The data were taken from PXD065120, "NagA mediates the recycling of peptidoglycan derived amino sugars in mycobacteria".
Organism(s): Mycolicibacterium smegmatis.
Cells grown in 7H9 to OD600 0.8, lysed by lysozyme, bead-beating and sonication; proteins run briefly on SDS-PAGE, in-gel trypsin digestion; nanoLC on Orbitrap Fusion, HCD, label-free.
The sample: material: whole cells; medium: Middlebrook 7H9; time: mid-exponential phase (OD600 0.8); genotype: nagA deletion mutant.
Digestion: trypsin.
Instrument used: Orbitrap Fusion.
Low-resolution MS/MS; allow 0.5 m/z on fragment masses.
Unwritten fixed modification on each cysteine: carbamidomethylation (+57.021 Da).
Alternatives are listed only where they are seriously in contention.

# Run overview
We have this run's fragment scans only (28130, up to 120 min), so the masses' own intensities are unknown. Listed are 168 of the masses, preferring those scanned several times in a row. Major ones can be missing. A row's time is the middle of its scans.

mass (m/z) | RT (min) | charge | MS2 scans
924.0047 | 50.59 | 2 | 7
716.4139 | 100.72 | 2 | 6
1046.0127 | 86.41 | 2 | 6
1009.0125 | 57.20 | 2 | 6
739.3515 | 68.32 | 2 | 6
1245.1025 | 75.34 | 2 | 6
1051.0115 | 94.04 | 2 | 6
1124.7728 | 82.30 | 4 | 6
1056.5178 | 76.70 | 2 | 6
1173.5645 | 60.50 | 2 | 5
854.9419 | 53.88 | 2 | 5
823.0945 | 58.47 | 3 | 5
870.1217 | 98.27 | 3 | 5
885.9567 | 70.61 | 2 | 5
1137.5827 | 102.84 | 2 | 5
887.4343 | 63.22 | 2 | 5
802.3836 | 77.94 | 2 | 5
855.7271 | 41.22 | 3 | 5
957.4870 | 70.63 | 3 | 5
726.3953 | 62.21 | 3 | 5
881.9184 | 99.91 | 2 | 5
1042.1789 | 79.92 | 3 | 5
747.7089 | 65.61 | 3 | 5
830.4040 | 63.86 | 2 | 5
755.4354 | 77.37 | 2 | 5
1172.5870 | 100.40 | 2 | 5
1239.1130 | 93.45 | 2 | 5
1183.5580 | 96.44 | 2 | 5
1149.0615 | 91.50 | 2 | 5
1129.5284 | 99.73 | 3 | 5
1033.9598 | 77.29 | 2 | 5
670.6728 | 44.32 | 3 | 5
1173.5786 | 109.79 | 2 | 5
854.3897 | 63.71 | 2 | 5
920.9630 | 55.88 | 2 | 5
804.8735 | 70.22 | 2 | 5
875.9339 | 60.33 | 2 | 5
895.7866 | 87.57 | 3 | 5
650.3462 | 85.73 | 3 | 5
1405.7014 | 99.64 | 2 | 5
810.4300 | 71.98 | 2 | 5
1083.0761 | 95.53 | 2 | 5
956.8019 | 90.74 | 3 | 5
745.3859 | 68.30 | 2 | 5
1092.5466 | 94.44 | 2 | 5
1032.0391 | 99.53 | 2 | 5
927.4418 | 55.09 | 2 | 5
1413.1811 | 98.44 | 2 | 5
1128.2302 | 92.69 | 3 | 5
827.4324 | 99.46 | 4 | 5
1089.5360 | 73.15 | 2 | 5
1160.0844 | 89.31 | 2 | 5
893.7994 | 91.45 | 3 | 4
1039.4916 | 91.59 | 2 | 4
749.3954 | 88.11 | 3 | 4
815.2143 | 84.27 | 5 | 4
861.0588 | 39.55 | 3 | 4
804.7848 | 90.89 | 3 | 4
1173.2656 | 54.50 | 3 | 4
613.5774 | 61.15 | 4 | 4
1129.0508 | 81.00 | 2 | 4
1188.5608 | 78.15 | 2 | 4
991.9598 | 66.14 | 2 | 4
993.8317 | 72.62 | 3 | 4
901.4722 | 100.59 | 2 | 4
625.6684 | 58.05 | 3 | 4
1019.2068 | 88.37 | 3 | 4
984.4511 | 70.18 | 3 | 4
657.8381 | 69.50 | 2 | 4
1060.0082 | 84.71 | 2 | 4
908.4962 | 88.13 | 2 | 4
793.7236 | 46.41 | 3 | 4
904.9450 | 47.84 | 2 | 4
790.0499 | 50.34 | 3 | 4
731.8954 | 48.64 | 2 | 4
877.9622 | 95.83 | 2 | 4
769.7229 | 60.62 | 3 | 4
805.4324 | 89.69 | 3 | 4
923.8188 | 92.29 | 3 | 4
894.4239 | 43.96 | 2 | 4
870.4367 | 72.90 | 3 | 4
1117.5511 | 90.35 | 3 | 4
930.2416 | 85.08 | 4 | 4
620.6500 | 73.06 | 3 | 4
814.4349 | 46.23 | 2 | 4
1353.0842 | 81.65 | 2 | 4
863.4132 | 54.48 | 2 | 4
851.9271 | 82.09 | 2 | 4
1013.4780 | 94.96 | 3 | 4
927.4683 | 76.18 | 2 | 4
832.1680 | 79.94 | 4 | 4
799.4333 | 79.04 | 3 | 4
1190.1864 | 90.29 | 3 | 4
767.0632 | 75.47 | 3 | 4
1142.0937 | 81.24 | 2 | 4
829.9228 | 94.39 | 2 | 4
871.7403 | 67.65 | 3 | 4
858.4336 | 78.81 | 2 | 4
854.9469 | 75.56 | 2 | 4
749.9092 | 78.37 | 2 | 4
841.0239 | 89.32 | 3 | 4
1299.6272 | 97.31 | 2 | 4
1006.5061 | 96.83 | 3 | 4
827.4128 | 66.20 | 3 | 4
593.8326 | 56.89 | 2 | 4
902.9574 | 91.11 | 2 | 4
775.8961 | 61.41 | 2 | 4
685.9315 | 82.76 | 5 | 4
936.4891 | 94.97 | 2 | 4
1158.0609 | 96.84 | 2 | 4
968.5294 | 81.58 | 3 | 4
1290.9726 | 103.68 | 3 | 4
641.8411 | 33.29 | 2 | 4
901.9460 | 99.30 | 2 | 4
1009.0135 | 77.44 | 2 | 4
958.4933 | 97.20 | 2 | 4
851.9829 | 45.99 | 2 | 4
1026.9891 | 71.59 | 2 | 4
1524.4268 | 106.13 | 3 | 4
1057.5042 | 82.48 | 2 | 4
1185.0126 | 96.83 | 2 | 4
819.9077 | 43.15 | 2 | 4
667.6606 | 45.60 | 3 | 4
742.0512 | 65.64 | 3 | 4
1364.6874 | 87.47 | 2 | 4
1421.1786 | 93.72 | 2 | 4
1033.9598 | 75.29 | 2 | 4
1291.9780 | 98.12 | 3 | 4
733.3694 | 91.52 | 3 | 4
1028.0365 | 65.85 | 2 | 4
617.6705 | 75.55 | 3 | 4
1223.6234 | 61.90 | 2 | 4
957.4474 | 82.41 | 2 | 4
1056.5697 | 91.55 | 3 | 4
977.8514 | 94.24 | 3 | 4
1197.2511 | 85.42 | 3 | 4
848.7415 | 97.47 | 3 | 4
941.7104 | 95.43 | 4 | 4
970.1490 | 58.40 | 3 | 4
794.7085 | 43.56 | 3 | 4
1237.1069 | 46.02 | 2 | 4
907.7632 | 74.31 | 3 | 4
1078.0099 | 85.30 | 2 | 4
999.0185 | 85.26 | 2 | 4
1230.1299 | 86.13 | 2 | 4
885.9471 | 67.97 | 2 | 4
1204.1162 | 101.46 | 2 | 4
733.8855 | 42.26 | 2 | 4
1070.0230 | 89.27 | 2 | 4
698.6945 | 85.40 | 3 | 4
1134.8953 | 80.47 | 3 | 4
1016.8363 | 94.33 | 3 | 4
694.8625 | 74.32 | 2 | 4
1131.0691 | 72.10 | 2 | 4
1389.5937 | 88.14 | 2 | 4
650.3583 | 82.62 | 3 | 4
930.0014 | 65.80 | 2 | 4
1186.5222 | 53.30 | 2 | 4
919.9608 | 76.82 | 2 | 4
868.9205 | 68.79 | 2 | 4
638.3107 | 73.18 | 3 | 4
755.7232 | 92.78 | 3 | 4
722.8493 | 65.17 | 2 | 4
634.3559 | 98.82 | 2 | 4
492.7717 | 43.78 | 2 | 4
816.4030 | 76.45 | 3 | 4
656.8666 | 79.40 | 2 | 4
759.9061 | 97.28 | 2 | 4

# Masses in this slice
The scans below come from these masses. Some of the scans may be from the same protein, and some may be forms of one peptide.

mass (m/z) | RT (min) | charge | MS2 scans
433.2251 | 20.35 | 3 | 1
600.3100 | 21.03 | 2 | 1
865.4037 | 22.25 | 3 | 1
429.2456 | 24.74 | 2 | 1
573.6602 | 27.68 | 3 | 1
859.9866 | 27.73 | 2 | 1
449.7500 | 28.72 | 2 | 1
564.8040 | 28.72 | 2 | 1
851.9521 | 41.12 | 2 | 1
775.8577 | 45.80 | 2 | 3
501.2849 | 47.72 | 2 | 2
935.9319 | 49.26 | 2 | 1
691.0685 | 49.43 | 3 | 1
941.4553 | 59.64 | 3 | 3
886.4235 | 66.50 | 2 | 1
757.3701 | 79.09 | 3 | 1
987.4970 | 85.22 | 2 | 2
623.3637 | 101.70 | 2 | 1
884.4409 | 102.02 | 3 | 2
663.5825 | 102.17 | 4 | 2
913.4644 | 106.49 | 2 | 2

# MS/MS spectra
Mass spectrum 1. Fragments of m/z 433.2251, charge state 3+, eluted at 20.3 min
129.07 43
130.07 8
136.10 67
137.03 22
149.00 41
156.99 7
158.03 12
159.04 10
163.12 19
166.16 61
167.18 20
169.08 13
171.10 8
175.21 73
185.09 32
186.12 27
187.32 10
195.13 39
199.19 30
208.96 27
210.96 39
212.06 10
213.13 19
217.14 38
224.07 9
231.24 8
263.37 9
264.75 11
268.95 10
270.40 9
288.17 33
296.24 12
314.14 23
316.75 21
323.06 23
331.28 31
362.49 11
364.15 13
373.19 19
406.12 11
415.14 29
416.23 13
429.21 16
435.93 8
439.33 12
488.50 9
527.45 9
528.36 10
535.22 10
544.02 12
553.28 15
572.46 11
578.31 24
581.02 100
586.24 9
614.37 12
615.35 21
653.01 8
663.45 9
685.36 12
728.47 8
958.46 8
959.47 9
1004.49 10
Peaks accounted for: y1 at 175.21; y2 at 331.28; y2++ at 166.16; y5++ at 316.75; y6++ at 373.19; y8++ at 488.50; y10++ at 581.02; b2 at 195.13; b3 at 323.06; b5 at 553.28; y4-NH3 at 528.36; y6-NH3 at 728.47
Putative peptide: HGQTELSVDRR (confidence 99%)
Source protein: Phosphoglycerate mutase (MSMEG_4305, A0R094)

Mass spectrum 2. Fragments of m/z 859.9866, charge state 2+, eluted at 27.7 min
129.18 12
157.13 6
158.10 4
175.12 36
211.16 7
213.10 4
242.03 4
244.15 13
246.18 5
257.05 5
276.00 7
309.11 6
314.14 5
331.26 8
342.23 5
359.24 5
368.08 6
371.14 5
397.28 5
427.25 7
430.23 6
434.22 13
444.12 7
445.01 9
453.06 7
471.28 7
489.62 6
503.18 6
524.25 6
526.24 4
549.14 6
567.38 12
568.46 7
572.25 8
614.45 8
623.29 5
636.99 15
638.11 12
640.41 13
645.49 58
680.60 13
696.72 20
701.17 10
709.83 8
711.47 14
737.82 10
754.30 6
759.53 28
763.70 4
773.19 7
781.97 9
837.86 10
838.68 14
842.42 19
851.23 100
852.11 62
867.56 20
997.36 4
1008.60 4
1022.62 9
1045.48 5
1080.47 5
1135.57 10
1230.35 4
Peaks accounted for: y1 at 175.12; y2 at 246.18; y3 at 359.24; y6 at 640.41; y7 at 711.47; y8 at 867.56; y8++ at 434.22; y13++ at 709.83; b5 at 567.38; b9 at 1008.60; y1-H2O at 157.13; y3-NH3 at 342.23; y10-NH3 at 1022.62; y11-NH3 at 1135.57; y12++ or b12++ at 645.49; precursor-H2O++ at 851.23
Putative peptide: AKTEHLGDRAPIALAR (confidence 99%)
Source protein: Phenylalanine--tRNA ligase alpha subunit (pheS, I7FN65)

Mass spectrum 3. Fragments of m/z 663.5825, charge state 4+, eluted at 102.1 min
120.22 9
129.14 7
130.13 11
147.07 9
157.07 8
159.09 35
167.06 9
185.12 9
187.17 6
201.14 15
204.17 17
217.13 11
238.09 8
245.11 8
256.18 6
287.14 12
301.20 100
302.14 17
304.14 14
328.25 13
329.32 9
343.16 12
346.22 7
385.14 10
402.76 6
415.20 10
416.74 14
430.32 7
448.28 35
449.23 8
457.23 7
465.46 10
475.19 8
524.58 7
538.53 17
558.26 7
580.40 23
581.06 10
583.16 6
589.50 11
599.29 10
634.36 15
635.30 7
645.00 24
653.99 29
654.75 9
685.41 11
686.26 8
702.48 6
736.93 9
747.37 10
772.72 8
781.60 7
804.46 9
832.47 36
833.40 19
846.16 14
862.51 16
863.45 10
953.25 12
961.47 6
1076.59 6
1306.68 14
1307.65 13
Peaks accounted for: y1 at 147.07; y2 at 204.17; y3 at 301.20; y4 at 448.28; y5 at 634.36; y6 at 747.37; y7 at 862.51; y8 at 961.47; b2 at 304.14; b3++ at 201.14; b5 at 685.41; b5++ at 343.16; b6 at 832.47; b6++ at 416.74; b7++ at 465.46; b8 at 1076.59; b9++ at 589.50; b10 at 1306.68; b10++ at 653.99; b11++ at 702.48; b13++ at 781.60; b14++ at 846.16; b16++ at 953.25; y1-H2O at 129.14; y1-NH3 at 130.13; y2-NH3 at 187.17; y4-H2O at 430.32; b2-NH3 at 287.14; b12-H2O++ at 736.93; a6 at 804.46; immonium W at 159.09; y4 isotope at 449.23; y5 isotope at 635.30; b6 isotope at 833.40; y7 isotope at 863.45; b10 isotope at 1307.65
Putative peptide: FRPHFFPFTEPSAEVDIWFPGK (confidence 99%)
Source protein: Phenylalanine--tRNA ligase alpha subunit (pheS, I7FN65)

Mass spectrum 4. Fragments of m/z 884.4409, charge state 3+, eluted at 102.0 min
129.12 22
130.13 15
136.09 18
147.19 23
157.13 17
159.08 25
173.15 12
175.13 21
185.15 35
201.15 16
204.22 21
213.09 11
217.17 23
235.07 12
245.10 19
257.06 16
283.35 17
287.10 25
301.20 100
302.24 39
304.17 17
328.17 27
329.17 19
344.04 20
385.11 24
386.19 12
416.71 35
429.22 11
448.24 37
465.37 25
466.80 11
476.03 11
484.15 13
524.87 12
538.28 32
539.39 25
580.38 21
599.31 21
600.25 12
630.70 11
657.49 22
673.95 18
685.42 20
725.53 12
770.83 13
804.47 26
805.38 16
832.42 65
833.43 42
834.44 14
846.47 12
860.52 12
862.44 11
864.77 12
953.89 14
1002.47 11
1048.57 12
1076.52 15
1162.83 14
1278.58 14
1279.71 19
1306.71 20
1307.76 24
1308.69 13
The same neutral mass as scan 3, in a different charge state and at about the same time. Shared peaks include that scan's b7++, b8, b10, y1, y2, y3, y4 and y7.
Peaks accounted for: y1 at 147.19; y2 at 204.22; y3 at 301.20; y4 at 448.24; y7 at 862.44; b2 at 304.17; b3++ at 201.15; b4 at 538.28; b5 at 685.42; b6 at 832.42; b6++ at 416.71; b7++ at 465.37; b8 at 1076.52; b10 at 1306.71; y1-H2O at 129.12; a6 at 804.47; a8 or y18-H2O++ at 1048.57; immonium W at 159.08; b6 isotope at 833.43
Putative peptide: FRPHFFPFTEPSAEVDIWFPGK (confidence 99%)
Source protein: Phenylalanine--tRNA ligase alpha subunit (pheS, I7FN65)

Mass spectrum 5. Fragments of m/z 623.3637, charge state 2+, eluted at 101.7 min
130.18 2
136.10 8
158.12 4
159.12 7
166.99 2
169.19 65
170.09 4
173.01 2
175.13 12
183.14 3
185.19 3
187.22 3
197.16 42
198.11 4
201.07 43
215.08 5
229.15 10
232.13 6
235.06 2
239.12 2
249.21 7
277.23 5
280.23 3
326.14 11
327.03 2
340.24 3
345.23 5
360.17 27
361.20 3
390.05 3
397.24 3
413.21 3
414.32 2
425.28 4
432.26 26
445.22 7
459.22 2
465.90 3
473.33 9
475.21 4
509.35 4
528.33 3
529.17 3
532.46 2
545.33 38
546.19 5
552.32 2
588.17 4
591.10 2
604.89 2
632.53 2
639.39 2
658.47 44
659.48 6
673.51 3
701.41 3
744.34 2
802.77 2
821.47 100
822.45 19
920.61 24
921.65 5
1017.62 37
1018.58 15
Peaks accounted for: y1 at 175.13; y2 at 232.13; y3 at 345.23; y4 at 432.26; y5 at 545.33; y6 at 658.47; y7 at 821.47; y8 at 920.61; y9 at 1017.62; y9++ at 509.35; b2 at 229.15; b3 at 326.14; b4 at 425.28; b6 at 701.41; y1-NH3 at 158.12; y2-NH3 at 215.08; y5-NH3 at 528.33; a2 at 201.07; a4 at 397.24; immonium Y at 136.10; y5 isotope at 546.19; y6 isotope at 659.48; y7 isotope at 822.45; y8 isotope at 921.65; y9 isotope at 1018.58
Putative peptide: DLPVYIISIGR (confidence 99%)
Source protein: Phenylalanine--tRNA ligase alpha subunit (pheS, I7FN65)

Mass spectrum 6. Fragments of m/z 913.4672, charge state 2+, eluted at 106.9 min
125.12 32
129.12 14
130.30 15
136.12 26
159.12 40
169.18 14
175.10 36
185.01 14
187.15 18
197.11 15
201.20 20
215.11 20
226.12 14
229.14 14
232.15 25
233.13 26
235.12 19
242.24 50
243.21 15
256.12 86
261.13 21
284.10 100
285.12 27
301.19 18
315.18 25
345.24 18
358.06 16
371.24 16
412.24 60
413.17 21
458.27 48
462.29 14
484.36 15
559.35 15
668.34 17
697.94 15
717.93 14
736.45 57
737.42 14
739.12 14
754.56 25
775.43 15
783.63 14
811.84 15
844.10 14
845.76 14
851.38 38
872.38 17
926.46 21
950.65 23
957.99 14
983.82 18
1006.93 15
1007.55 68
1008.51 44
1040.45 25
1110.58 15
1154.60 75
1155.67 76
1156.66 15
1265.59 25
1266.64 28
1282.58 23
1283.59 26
Peaks accounted for: y1 at 175.10; y2 at 232.15; y3 at 345.24; y4 at 458.27; y6 at 736.45; y7 at 851.38; y8 at 950.65; y9 at 1007.55; y10 at 1154.60; y11 at 1282.58; y13++ at 783.63; b2 at 261.13; y2-NH3 at 215.11; y11-NH3 at 1265.59; a2 at 233.13; immonium Y at 136.12; immonium W at 159.12; y6 isotope at 737.42; y9 isotope at 1008.51
Putative peptide: FLPWQFGVDYDLIGR (confidence 99%)
Source protein: Isoflavone reductase (MSMEI_6573, I7GGN7)

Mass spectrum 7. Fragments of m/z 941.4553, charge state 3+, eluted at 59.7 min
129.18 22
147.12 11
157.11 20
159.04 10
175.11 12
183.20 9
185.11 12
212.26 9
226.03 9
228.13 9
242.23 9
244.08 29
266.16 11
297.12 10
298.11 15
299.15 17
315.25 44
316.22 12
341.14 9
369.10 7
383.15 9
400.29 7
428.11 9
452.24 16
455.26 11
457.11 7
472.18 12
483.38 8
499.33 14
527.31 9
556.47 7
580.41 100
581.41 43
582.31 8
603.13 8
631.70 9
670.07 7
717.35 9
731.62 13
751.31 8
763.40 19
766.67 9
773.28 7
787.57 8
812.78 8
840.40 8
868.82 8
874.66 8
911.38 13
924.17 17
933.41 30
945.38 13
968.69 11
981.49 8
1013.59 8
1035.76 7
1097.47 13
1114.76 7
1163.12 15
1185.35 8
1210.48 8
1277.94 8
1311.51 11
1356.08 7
Peaks accounted for: y1 at 147.12; y3 at 315.25; y5 at 483.38; y5++ at 242.23; y6 at 580.41; y16++ at 812.78; y19++ at 933.41; y20++ at 968.69; y21+++ at 670.07; y23++ at 1097.47; b2 at 185.11; b3 at 299.15; b4 at 428.11; b5 at 499.33; y1-H2O at 129.18; y19-H2O++ at 924.17; a2 at 157.11; a4 at 400.29; a7 at 717.35; y6 isotope at 581.41
Putative peptide: LANEAMDAAAGIAVPDKASESDDPPAPAK (confidence 90%)
Source protein: Phosphoglycerate mutase (MSMEG_4305, A0R094)

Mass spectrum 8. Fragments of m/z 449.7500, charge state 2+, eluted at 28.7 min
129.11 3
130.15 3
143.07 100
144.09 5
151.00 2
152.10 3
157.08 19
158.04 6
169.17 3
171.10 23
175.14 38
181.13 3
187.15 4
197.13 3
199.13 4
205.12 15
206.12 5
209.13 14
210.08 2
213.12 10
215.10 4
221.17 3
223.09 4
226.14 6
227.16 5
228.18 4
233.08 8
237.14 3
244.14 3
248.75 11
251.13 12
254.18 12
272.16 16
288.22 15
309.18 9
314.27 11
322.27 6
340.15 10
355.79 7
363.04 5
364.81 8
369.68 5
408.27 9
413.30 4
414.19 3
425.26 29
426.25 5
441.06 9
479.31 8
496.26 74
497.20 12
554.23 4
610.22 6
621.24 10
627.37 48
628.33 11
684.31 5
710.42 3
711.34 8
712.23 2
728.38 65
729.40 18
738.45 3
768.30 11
Peaks accounted for: y1 at 175.14; y2 at 288.22; y3 at 425.26; y4 at 496.26; y4++ at 248.75; y5 at 627.37; y5++ at 314.27; y6 at 728.38; y6++ at 364.81; b2 at 171.10; b3 at 272.16; y1-H2O at 157.08; y3-NH3 at 408.27; y4-NH3 at 479.31; y6-H2O at 710.42; y6-NH3 at 711.34; b3-H2O at 254.18; a2 at 143.07; a3 at 244.14; precursor-H2O++ at 441.06; y3 isotope at 426.25; y4 isotope at 497.20; y5 isotope at 628.33; y6-NH3 isotope at 712.23; y6 isotope at 729.40
Putative peptide: GLTMAHLR (confidence 99%)
Source protein: Phenylalanine--tRNA ligase alpha subunit (pheS, I7FN65)

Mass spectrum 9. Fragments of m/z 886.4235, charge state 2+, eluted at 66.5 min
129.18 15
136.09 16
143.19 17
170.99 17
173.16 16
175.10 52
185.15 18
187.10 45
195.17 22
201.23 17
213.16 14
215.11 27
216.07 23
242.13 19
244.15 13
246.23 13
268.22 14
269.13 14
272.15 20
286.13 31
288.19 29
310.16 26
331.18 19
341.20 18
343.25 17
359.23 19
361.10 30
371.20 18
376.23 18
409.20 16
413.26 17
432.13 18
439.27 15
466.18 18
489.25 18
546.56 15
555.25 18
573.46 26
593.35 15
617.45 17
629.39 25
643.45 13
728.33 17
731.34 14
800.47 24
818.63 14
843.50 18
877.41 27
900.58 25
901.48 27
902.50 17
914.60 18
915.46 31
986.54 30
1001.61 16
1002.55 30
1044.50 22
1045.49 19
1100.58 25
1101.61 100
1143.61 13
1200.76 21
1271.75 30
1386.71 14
Peaks accounted for: y1 at 175.10; y3 at 361.10; y5 at 573.46; y9 at 1044.50; y10 at 1143.61; b2 at 195.17; b3 at 310.16; b4 at 409.20; b5 at 466.18; b6 at 629.39; b7 at 728.33; b9 at 914.60; b10 at 1100.58; y2-H2O at 272.15; y3-H2O at 343.25; y5-H2O at 555.25; precursor-H2O++ at 877.41; immonium Y at 136.09; y9 isotope at 1045.49
Putative peptide: HGDVGYVSVWVPDADR (confidence 99%)
Source protein: Glyoxalase family protein (MSMEG_1417, A0QSB2)

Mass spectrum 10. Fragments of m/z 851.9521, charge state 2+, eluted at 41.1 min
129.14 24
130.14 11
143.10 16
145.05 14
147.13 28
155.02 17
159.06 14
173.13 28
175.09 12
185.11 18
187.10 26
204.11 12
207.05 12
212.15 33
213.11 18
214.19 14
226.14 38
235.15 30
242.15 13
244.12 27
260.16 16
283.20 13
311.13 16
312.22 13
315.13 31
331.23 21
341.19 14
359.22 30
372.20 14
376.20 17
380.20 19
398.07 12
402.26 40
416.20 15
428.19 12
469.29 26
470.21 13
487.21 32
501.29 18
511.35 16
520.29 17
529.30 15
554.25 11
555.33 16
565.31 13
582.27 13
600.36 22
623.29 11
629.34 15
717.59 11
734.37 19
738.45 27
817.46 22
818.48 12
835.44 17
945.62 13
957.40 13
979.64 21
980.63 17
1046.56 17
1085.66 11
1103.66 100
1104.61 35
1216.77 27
Peaks accounted for: y1 at 147.13; y2 at 260.16; y3 at 331.23; y4 at 402.26; y5 at 501.29; y8 at 817.46; y9 at 945.62; y10 at 1046.56; y11 at 1103.66; y12 at 1216.77; b2 at 173.13; b3 at 244.12; b4 at 359.22; b5 at 487.21; b6 at 600.36; y1-H2O at 129.14; y2-H2O at 242.15; b2-H2O at 155.02; b3-H2O at 226.14; b4-H2O at 341.19; b5-H2O at 469.29; b6-H2O at 582.27; a2 at 145.05; y6 or a7 at 629.34; y8 isotope at 818.48; y11 isotope at 1104.61
Putative peptide: ATADQIGTQSTQVAAIK (confidence 99%)
Source protein: Homoserine O-acetyltransferase (metXA, A0QSZ0)

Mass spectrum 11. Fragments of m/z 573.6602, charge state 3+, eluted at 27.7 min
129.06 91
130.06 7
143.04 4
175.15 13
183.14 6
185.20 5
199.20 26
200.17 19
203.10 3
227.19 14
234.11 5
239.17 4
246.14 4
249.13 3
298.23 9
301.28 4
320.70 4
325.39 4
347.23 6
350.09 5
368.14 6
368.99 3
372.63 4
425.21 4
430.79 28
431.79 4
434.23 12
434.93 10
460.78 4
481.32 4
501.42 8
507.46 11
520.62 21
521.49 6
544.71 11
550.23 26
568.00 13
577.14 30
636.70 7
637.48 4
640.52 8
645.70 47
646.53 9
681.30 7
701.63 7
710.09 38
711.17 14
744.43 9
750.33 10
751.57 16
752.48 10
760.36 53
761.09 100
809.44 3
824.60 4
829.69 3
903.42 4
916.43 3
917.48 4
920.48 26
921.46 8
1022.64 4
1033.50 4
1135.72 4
Same neutral mass as scan 2, in a different charge state and at about the same time. Shared peaks include scan 2's y1, y2, y6, y8++ and y13++.
Peaks accounted for: y1 at 175.15; y2 at 246.14; y6 at 640.52; y6++ at 320.70; y8++ at 434.23; y10++ at 520.62; y11++ at 577.14; y13++ at 710.09; y14++ at 760.36; y14+++ at 507.46; y15++ at 824.60; b3 at 301.28; y10-NH3 at 1022.64; y11-NH3 at 1135.72; y14-H2O++ at 751.57; b2-NH3 at 183.14; y12+++ or b12+++ at 430.79; y15+++ or b5-NH3 at 550.23; y12++ or b12++ at 645.70
Putative peptide: AKTEHLGDRAPIALAR (confidence 99%)
Source protein: Phenylalanine--tRNA ligase alpha subunit (pheS, I7FN65)

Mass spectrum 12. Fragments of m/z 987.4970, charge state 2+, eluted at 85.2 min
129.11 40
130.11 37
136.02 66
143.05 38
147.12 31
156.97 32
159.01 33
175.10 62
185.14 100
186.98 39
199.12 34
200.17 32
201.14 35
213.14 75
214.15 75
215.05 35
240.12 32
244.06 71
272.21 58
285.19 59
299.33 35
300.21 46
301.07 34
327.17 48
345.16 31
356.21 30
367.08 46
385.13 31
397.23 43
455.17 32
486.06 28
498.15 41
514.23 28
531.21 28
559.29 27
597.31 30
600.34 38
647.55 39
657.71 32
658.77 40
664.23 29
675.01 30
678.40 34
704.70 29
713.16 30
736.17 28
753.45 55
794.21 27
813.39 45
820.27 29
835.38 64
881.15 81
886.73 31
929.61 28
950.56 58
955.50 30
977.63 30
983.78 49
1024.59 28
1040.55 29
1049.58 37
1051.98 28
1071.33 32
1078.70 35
Peaks accounted for: y1 at 175.10; y2 at 272.21; y3 at 385.13; y6 at 835.38; y7 at 950.56; y8 at 1049.58; y12++ at 753.45; y15++ at 881.15; b2 at 143.05; b3 at 214.15; b4 at 327.17; b11 at 1024.59; immonium Y at 136.02; immonium W at 159.01
Putative peptide: AAALAAGFDHVDYTWIPR (confidence 99%)
Source protein: Phosphoglycerate mutase (MSMEG_4305, A0R094)

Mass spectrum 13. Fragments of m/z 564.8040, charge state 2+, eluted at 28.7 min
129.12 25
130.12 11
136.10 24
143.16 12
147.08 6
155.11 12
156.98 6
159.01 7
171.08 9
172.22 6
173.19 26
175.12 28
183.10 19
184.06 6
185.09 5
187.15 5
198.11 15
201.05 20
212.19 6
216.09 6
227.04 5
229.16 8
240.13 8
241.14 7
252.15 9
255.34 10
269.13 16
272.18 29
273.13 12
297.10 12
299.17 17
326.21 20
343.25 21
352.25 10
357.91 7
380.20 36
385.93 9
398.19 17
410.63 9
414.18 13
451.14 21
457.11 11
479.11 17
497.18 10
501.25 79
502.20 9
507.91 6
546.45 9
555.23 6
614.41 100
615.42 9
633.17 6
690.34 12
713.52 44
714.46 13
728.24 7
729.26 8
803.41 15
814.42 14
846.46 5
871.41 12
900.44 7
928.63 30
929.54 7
Peaks accounted for: y1 at 175.12; y3 at 343.25; y4 at 414.18; y5 at 501.25; y6 at 614.41; y7 at 713.52; y8 at 814.42; y9 at 871.41; y10 at 928.63; b2 at 201.05; y2-NH3 at 229.16; y3-NH3 at 326.21; b2-H2O at 183.10; b3-H2O at 240.13; b4-H2O at 297.10; b5-H2O at 398.19; b6-H2O at 497.18; a2 at 173.19; y5 isotope at 502.20; y6 isotope at 615.42; y7 isotope at 714.46; y10 isotope at 929.54
Putative peptide: EAGGTVISAPAR (confidence 99%)
Source protein: Glyoxalase family protein (MSMEG_1417, A0QSB2)

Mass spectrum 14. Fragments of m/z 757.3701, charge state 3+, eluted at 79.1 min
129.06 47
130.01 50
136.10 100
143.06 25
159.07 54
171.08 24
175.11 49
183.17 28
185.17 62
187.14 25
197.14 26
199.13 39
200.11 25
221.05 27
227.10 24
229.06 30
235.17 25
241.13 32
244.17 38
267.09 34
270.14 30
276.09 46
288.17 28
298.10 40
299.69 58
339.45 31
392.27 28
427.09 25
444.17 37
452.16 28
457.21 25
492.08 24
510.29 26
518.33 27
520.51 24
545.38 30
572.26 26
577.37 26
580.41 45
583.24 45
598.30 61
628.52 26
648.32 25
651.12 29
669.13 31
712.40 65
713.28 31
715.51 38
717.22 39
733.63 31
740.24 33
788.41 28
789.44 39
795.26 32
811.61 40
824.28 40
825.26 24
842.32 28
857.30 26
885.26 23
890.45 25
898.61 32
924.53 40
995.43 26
Peaks accounted for: y1 at 175.11; y2 at 288.17; y5 at 598.30; y6 at 712.40; y7 at 811.61; y10++ at 580.41; y14++ at 795.26; b5++ at 199.13; b6 at 583.24; b17++ at 885.26; y2-H2O at 270.14; y8-H2O at 924.53; immonium W at 159.07; y6 isotope at 713.28
Putative peptide: KGGPGWVEWGGCGMVNPNVLR (confidence 99%)
Source protein: Phenylalanine--tRNA ligase alpha subunit (pheS, I7FN65)

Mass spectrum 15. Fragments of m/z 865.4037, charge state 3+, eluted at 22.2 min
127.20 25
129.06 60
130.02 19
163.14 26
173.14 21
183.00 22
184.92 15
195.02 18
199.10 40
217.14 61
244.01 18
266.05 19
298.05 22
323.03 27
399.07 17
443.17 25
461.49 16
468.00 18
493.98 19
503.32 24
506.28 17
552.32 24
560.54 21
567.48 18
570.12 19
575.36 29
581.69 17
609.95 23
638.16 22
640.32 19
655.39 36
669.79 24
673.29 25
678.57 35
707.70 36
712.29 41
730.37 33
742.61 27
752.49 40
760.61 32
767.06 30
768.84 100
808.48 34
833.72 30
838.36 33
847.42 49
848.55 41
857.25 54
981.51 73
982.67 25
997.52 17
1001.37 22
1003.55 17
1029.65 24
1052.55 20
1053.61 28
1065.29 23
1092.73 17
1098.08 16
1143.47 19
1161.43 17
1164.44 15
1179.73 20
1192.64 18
Peaks accounted for: y5 at 575.36; y6 at 712.29; y9 at 981.51; y10 at 1052.55; y22+++ at 760.61; y1-H2O at 129.06; b2-H2O at 183.00; b3-H2O at 298.05; a2 at 173.14; b14++ or y20+++ at 707.70; y9 isotope at 982.67
Putative peptide: EADASKPSQADADQQAPTAHAEEVK (confidence 90%)
Source protein: Putative proline/betaine transporter (MSMEI_1441, I7G5Q6)

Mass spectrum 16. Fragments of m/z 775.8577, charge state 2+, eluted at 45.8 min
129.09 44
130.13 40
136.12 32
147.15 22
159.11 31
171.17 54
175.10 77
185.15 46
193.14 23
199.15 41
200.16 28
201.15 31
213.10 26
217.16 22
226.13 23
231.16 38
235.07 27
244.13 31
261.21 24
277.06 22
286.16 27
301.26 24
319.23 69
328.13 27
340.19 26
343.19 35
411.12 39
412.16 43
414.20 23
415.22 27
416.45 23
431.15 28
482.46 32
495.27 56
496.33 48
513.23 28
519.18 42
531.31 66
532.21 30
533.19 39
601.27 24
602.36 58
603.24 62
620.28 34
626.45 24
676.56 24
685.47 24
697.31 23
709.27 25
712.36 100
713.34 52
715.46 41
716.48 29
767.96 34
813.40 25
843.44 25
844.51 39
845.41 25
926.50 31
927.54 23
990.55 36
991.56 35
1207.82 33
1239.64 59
Peaks accounted for: y1 at 175.10; y3 at 319.23; y5 at 531.31; y6 at 602.36; y7 at 715.46; y8 at 843.44; y9 at 990.55; b2 at 217.16; y3-H2O at 301.26; y5-H2O at 513.23; b2-H2O at 199.15; b3-NH3 at 328.13; y5 isotope at 532.21
Putative peptide: SEQDTFQIAPDGSR (confidence 99%)
Source protein: Phenylalanine--tRNA ligase alpha subunit (pheS, I7FN65)

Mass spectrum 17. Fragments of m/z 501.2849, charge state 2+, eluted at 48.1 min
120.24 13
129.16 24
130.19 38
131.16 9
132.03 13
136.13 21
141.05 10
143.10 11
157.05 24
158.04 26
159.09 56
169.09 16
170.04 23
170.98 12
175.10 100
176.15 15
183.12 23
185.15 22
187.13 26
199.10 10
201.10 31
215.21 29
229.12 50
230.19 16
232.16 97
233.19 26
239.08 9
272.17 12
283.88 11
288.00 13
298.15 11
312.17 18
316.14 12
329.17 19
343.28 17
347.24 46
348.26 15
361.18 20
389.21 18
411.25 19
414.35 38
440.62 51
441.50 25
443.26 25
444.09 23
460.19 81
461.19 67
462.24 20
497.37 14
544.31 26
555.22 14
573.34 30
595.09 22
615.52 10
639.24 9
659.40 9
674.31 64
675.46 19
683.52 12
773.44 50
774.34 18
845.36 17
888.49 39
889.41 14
Peaks accounted for: y1 at 175.10; y4 at 460.19; y5 at 573.34; y6 at 674.31; y7 at 773.44; y8 at 888.49; b2 at 229.12; y1-H2O at 157.05; y1-NH3 at 158.04; b4-H2O at 411.25; a2 at 201.10; y6 isotope at 675.46; y7 isotope at 774.34; y8 isotope at 889.41
Putative peptide: IDVTLPSTR (confidence 99%)
Source protein: Phenylalanine--tRNA ligase alpha subunit (pheS, I7FN65)

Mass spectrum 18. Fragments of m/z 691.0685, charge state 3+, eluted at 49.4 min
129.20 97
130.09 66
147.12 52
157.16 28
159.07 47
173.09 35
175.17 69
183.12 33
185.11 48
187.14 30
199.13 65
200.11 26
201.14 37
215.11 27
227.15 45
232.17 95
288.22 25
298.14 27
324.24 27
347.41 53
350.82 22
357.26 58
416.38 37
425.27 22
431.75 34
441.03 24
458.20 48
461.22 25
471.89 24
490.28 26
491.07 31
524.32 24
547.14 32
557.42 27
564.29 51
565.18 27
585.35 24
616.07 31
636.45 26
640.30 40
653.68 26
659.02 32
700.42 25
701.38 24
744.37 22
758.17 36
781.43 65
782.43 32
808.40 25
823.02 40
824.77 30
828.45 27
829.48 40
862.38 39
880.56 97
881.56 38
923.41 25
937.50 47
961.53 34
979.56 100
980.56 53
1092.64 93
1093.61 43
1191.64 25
Peaks accounted for: y1 at 147.12; y3 at 357.26; y4 at 458.20; y5 at 557.42; y7 at 781.43; y8 at 880.56; y16++ at 823.02; y18++ at 923.41; y19+++ at 653.68; b2 at 227.15; b3 at 298.14; b5 at 564.29; b12 at 1191.64; b15++ at 758.17; a2 at 199.13; y8++ or b9++ at 441.03; b10++ or y9++ at 490.28; y10++ or b11++ at 547.14; y9 or b10 at 979.56; y10 or b11 at 1092.64; y7 isotope at 782.43; y8 isotope at 881.56
Putative peptide: IIAEHGASTVLVVSHVTPIK (confidence 99%)
Source protein: Phosphoglycerate mutase (MSMEG_4305, A0R094)

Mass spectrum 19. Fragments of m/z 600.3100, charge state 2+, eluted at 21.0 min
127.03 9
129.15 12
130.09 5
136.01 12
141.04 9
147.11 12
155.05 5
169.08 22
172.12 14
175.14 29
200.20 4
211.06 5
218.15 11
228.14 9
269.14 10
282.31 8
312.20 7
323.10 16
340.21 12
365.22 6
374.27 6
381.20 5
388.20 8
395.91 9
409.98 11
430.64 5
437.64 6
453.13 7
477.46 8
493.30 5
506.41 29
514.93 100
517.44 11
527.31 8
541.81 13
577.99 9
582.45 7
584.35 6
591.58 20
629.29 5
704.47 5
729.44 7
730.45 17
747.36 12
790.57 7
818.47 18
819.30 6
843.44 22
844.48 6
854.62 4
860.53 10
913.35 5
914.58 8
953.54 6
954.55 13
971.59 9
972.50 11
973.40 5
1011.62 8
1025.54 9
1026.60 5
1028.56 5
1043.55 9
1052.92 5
Peaks accounted for: y1 at 175.14; y3 at 388.20; y4 at 517.44; y6 at 747.36; y6++ at 374.27; y7 at 860.53; y9 at 1028.56; y9++ at 514.93; b2 at 172.12; b3 at 269.14; b4 at 340.21; b10 at 1025.54; y5-NH3 at 629.29; y6-H2O at 729.44; y6-NH3 at 730.45; y7-NH3 at 843.44; y8-NH3 at 914.58; y9-NH3 at 1011.62; b2-NH3 at 155.05; b4-NH3 at 323.10; a4 at 312.20; precursor-H2O++ at 591.58; y7-NH3 isotope at 844.48; b10 isotope at 1026.60
Putative peptide: GNPALTEEGRR (confidence 99%)
Source protein: Phosphoglycerate mutase (MSMEG_4305, A0R094)

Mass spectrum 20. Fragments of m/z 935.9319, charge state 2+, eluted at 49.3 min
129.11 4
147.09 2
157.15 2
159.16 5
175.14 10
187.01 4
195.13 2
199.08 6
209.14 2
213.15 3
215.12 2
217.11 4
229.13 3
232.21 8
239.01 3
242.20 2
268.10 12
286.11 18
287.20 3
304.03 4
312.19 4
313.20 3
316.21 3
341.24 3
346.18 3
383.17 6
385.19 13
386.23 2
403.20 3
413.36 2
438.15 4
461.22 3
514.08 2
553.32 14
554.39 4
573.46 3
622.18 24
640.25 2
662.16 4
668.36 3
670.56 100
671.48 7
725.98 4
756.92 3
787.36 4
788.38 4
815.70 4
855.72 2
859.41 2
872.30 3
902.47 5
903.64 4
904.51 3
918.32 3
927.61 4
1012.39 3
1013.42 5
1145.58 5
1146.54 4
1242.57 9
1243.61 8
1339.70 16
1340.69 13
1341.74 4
Peaks accounted for: y1 at 175.14; y2 at 312.19; y3 at 383.17; y5 at 553.32; y6 at 668.36; y8 at 902.47; y11 at 1145.58; y11++ at 573.46; y12 at 1242.57; y12++ at 622.18; y13 at 1339.70; y13++ at 670.56; b2 at 217.11; b3 at 304.03; b4 at 403.20; y1-H2O at 157.15; y9-H2O at 1013.42; b2-H2O at 199.08; b3-H2O at 286.11; b4-H2O at 385.19; b4-H2O isotope at 386.23; y5 isotope at 554.39; y11 isotope at 1146.54; y12 isotope at 1243.61; y13 isotope at 1340.69
Putative peptide: DTSVEPPGGESFDAVAHR (confidence 99%)
Source protein: Phosphoglycerate mutase (MSMEG_4305, A0R094)

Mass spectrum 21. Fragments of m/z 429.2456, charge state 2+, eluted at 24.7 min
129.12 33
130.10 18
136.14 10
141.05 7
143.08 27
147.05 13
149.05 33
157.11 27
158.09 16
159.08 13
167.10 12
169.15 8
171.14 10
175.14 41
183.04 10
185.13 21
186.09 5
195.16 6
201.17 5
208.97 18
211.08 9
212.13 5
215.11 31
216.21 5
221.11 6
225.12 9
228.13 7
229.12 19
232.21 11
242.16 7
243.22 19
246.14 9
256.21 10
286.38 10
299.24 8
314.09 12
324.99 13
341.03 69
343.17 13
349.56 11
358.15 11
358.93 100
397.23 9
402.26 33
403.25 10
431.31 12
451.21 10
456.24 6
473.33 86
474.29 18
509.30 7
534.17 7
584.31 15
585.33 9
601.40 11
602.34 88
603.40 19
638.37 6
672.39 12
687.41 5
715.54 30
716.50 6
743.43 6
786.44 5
Peaks accounted for: y1 at 175.14; y2 at 246.14; y4 at 402.26; y5 at 473.33; y6 at 602.34; y7 at 715.54; y8 at 786.44; b2 at 143.08; b3 at 256.21; y1-H2O at 157.11; y2-NH3 at 229.12; y6-H2O or a7 at 584.31; y4 isotope at 403.25; y5 isotope at 474.29; y6 isotope at 603.40; y7 isotope at 716.50
Putative peptide: AAIEAGVAR (confidence 99%)
Source protein: Isoflavone reductase (MSMEI_6573, I7GGN7)

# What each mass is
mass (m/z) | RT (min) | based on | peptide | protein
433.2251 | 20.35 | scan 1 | HGQTELSVDRR | Phosphoglycerate mutase (A0R094)
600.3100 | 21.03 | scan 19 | GNPALTEEGRR | Phosphoglycerate mutase (A0R094)
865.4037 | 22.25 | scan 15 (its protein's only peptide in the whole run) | EADASKPSQADADQQAPTAHAEEVK | Putative proline/betaine transporter (I7G5Q6) (rests on one peptide)
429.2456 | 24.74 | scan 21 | AAIEAGVAR | Isoflavone reductase (I7GGN7)
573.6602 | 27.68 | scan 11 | AKTEHLGDRAPIALAR | pheS
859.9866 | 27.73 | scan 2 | AKTEHLGDRAPIALAR | pheS
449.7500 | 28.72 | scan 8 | GLTMAHLR | pheS
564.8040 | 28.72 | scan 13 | EAGGTVISAPAR | Glyoxalase family protein (A0QSB2)
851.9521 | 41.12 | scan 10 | ATADQIGTQSTQVAAIK | metXA
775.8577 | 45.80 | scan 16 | SEQDTFQIAPDGSR | pheS
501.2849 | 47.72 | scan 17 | IDVTLPSTR | pheS
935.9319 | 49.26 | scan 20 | DTSVEPPGGESFDAVAHR | Phosphoglycerate mutase (A0R094)
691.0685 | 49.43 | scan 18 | IIAEHGASTVLVVSHVTPIK | Phosphoglycerate mutase (A0R094)
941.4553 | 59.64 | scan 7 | LANEAMDAAAGIAVPDKASESDDPPAPAK | Phosphoglycerate mutase (A0R094)
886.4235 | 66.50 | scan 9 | HGDVGYVSVWVPDADR | Glyoxalase family protein (A0QSB2)
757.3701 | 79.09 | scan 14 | KGGPGWVEWGGCGMVNPNVLR | pheS
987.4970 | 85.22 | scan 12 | AAALAAGFDHVDYTWIPR | Phosphoglycerate mutase (A0R094)
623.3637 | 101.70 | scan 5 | DLPVYIISIGR | pheS
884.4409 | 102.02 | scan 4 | FRPHFFPFTEPSAEVDIWFPGK | pheS
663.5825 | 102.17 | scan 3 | FRPHFFPFTEPSAEVDIWFPGK | pheS
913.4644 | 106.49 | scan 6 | FLPWQFGVDYDLIGR | Isoflavone reductase (I7GGN7)

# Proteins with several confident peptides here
- Scans 1, 7, 12, 18, 19 and 20: 6 peptides of Phosphoglycerate mutase (MSMEG_4305, A0R094). These scans cover residues 99-116, 125-153, 173-183, 188-198, 275-292 and 300-319 of its 365 residues.
- Scans 2, 3, 4, 5, 8, 11, 14, 16 and 17: 7 peptides of Phenylalanine--tRNA ligase alpha subunit (pheS, I7FN65). These scans cover residues 45-60, 110-118, 171-184, 203-213, 239-246 and 265-307 of its 356 residues.
- Scans 6 and 21: 2 peptides of Isoflavone reductase (MSMEI_6573, I7GGN7). These scans cover residues 106-129 of its 307 residues.
- Scans 9 and 13: 2 peptides of Glyoxalase family protein (MSMEG_1417, A0QSB2). These scans cover residues 202-217 and 394-405 of its 427 residues.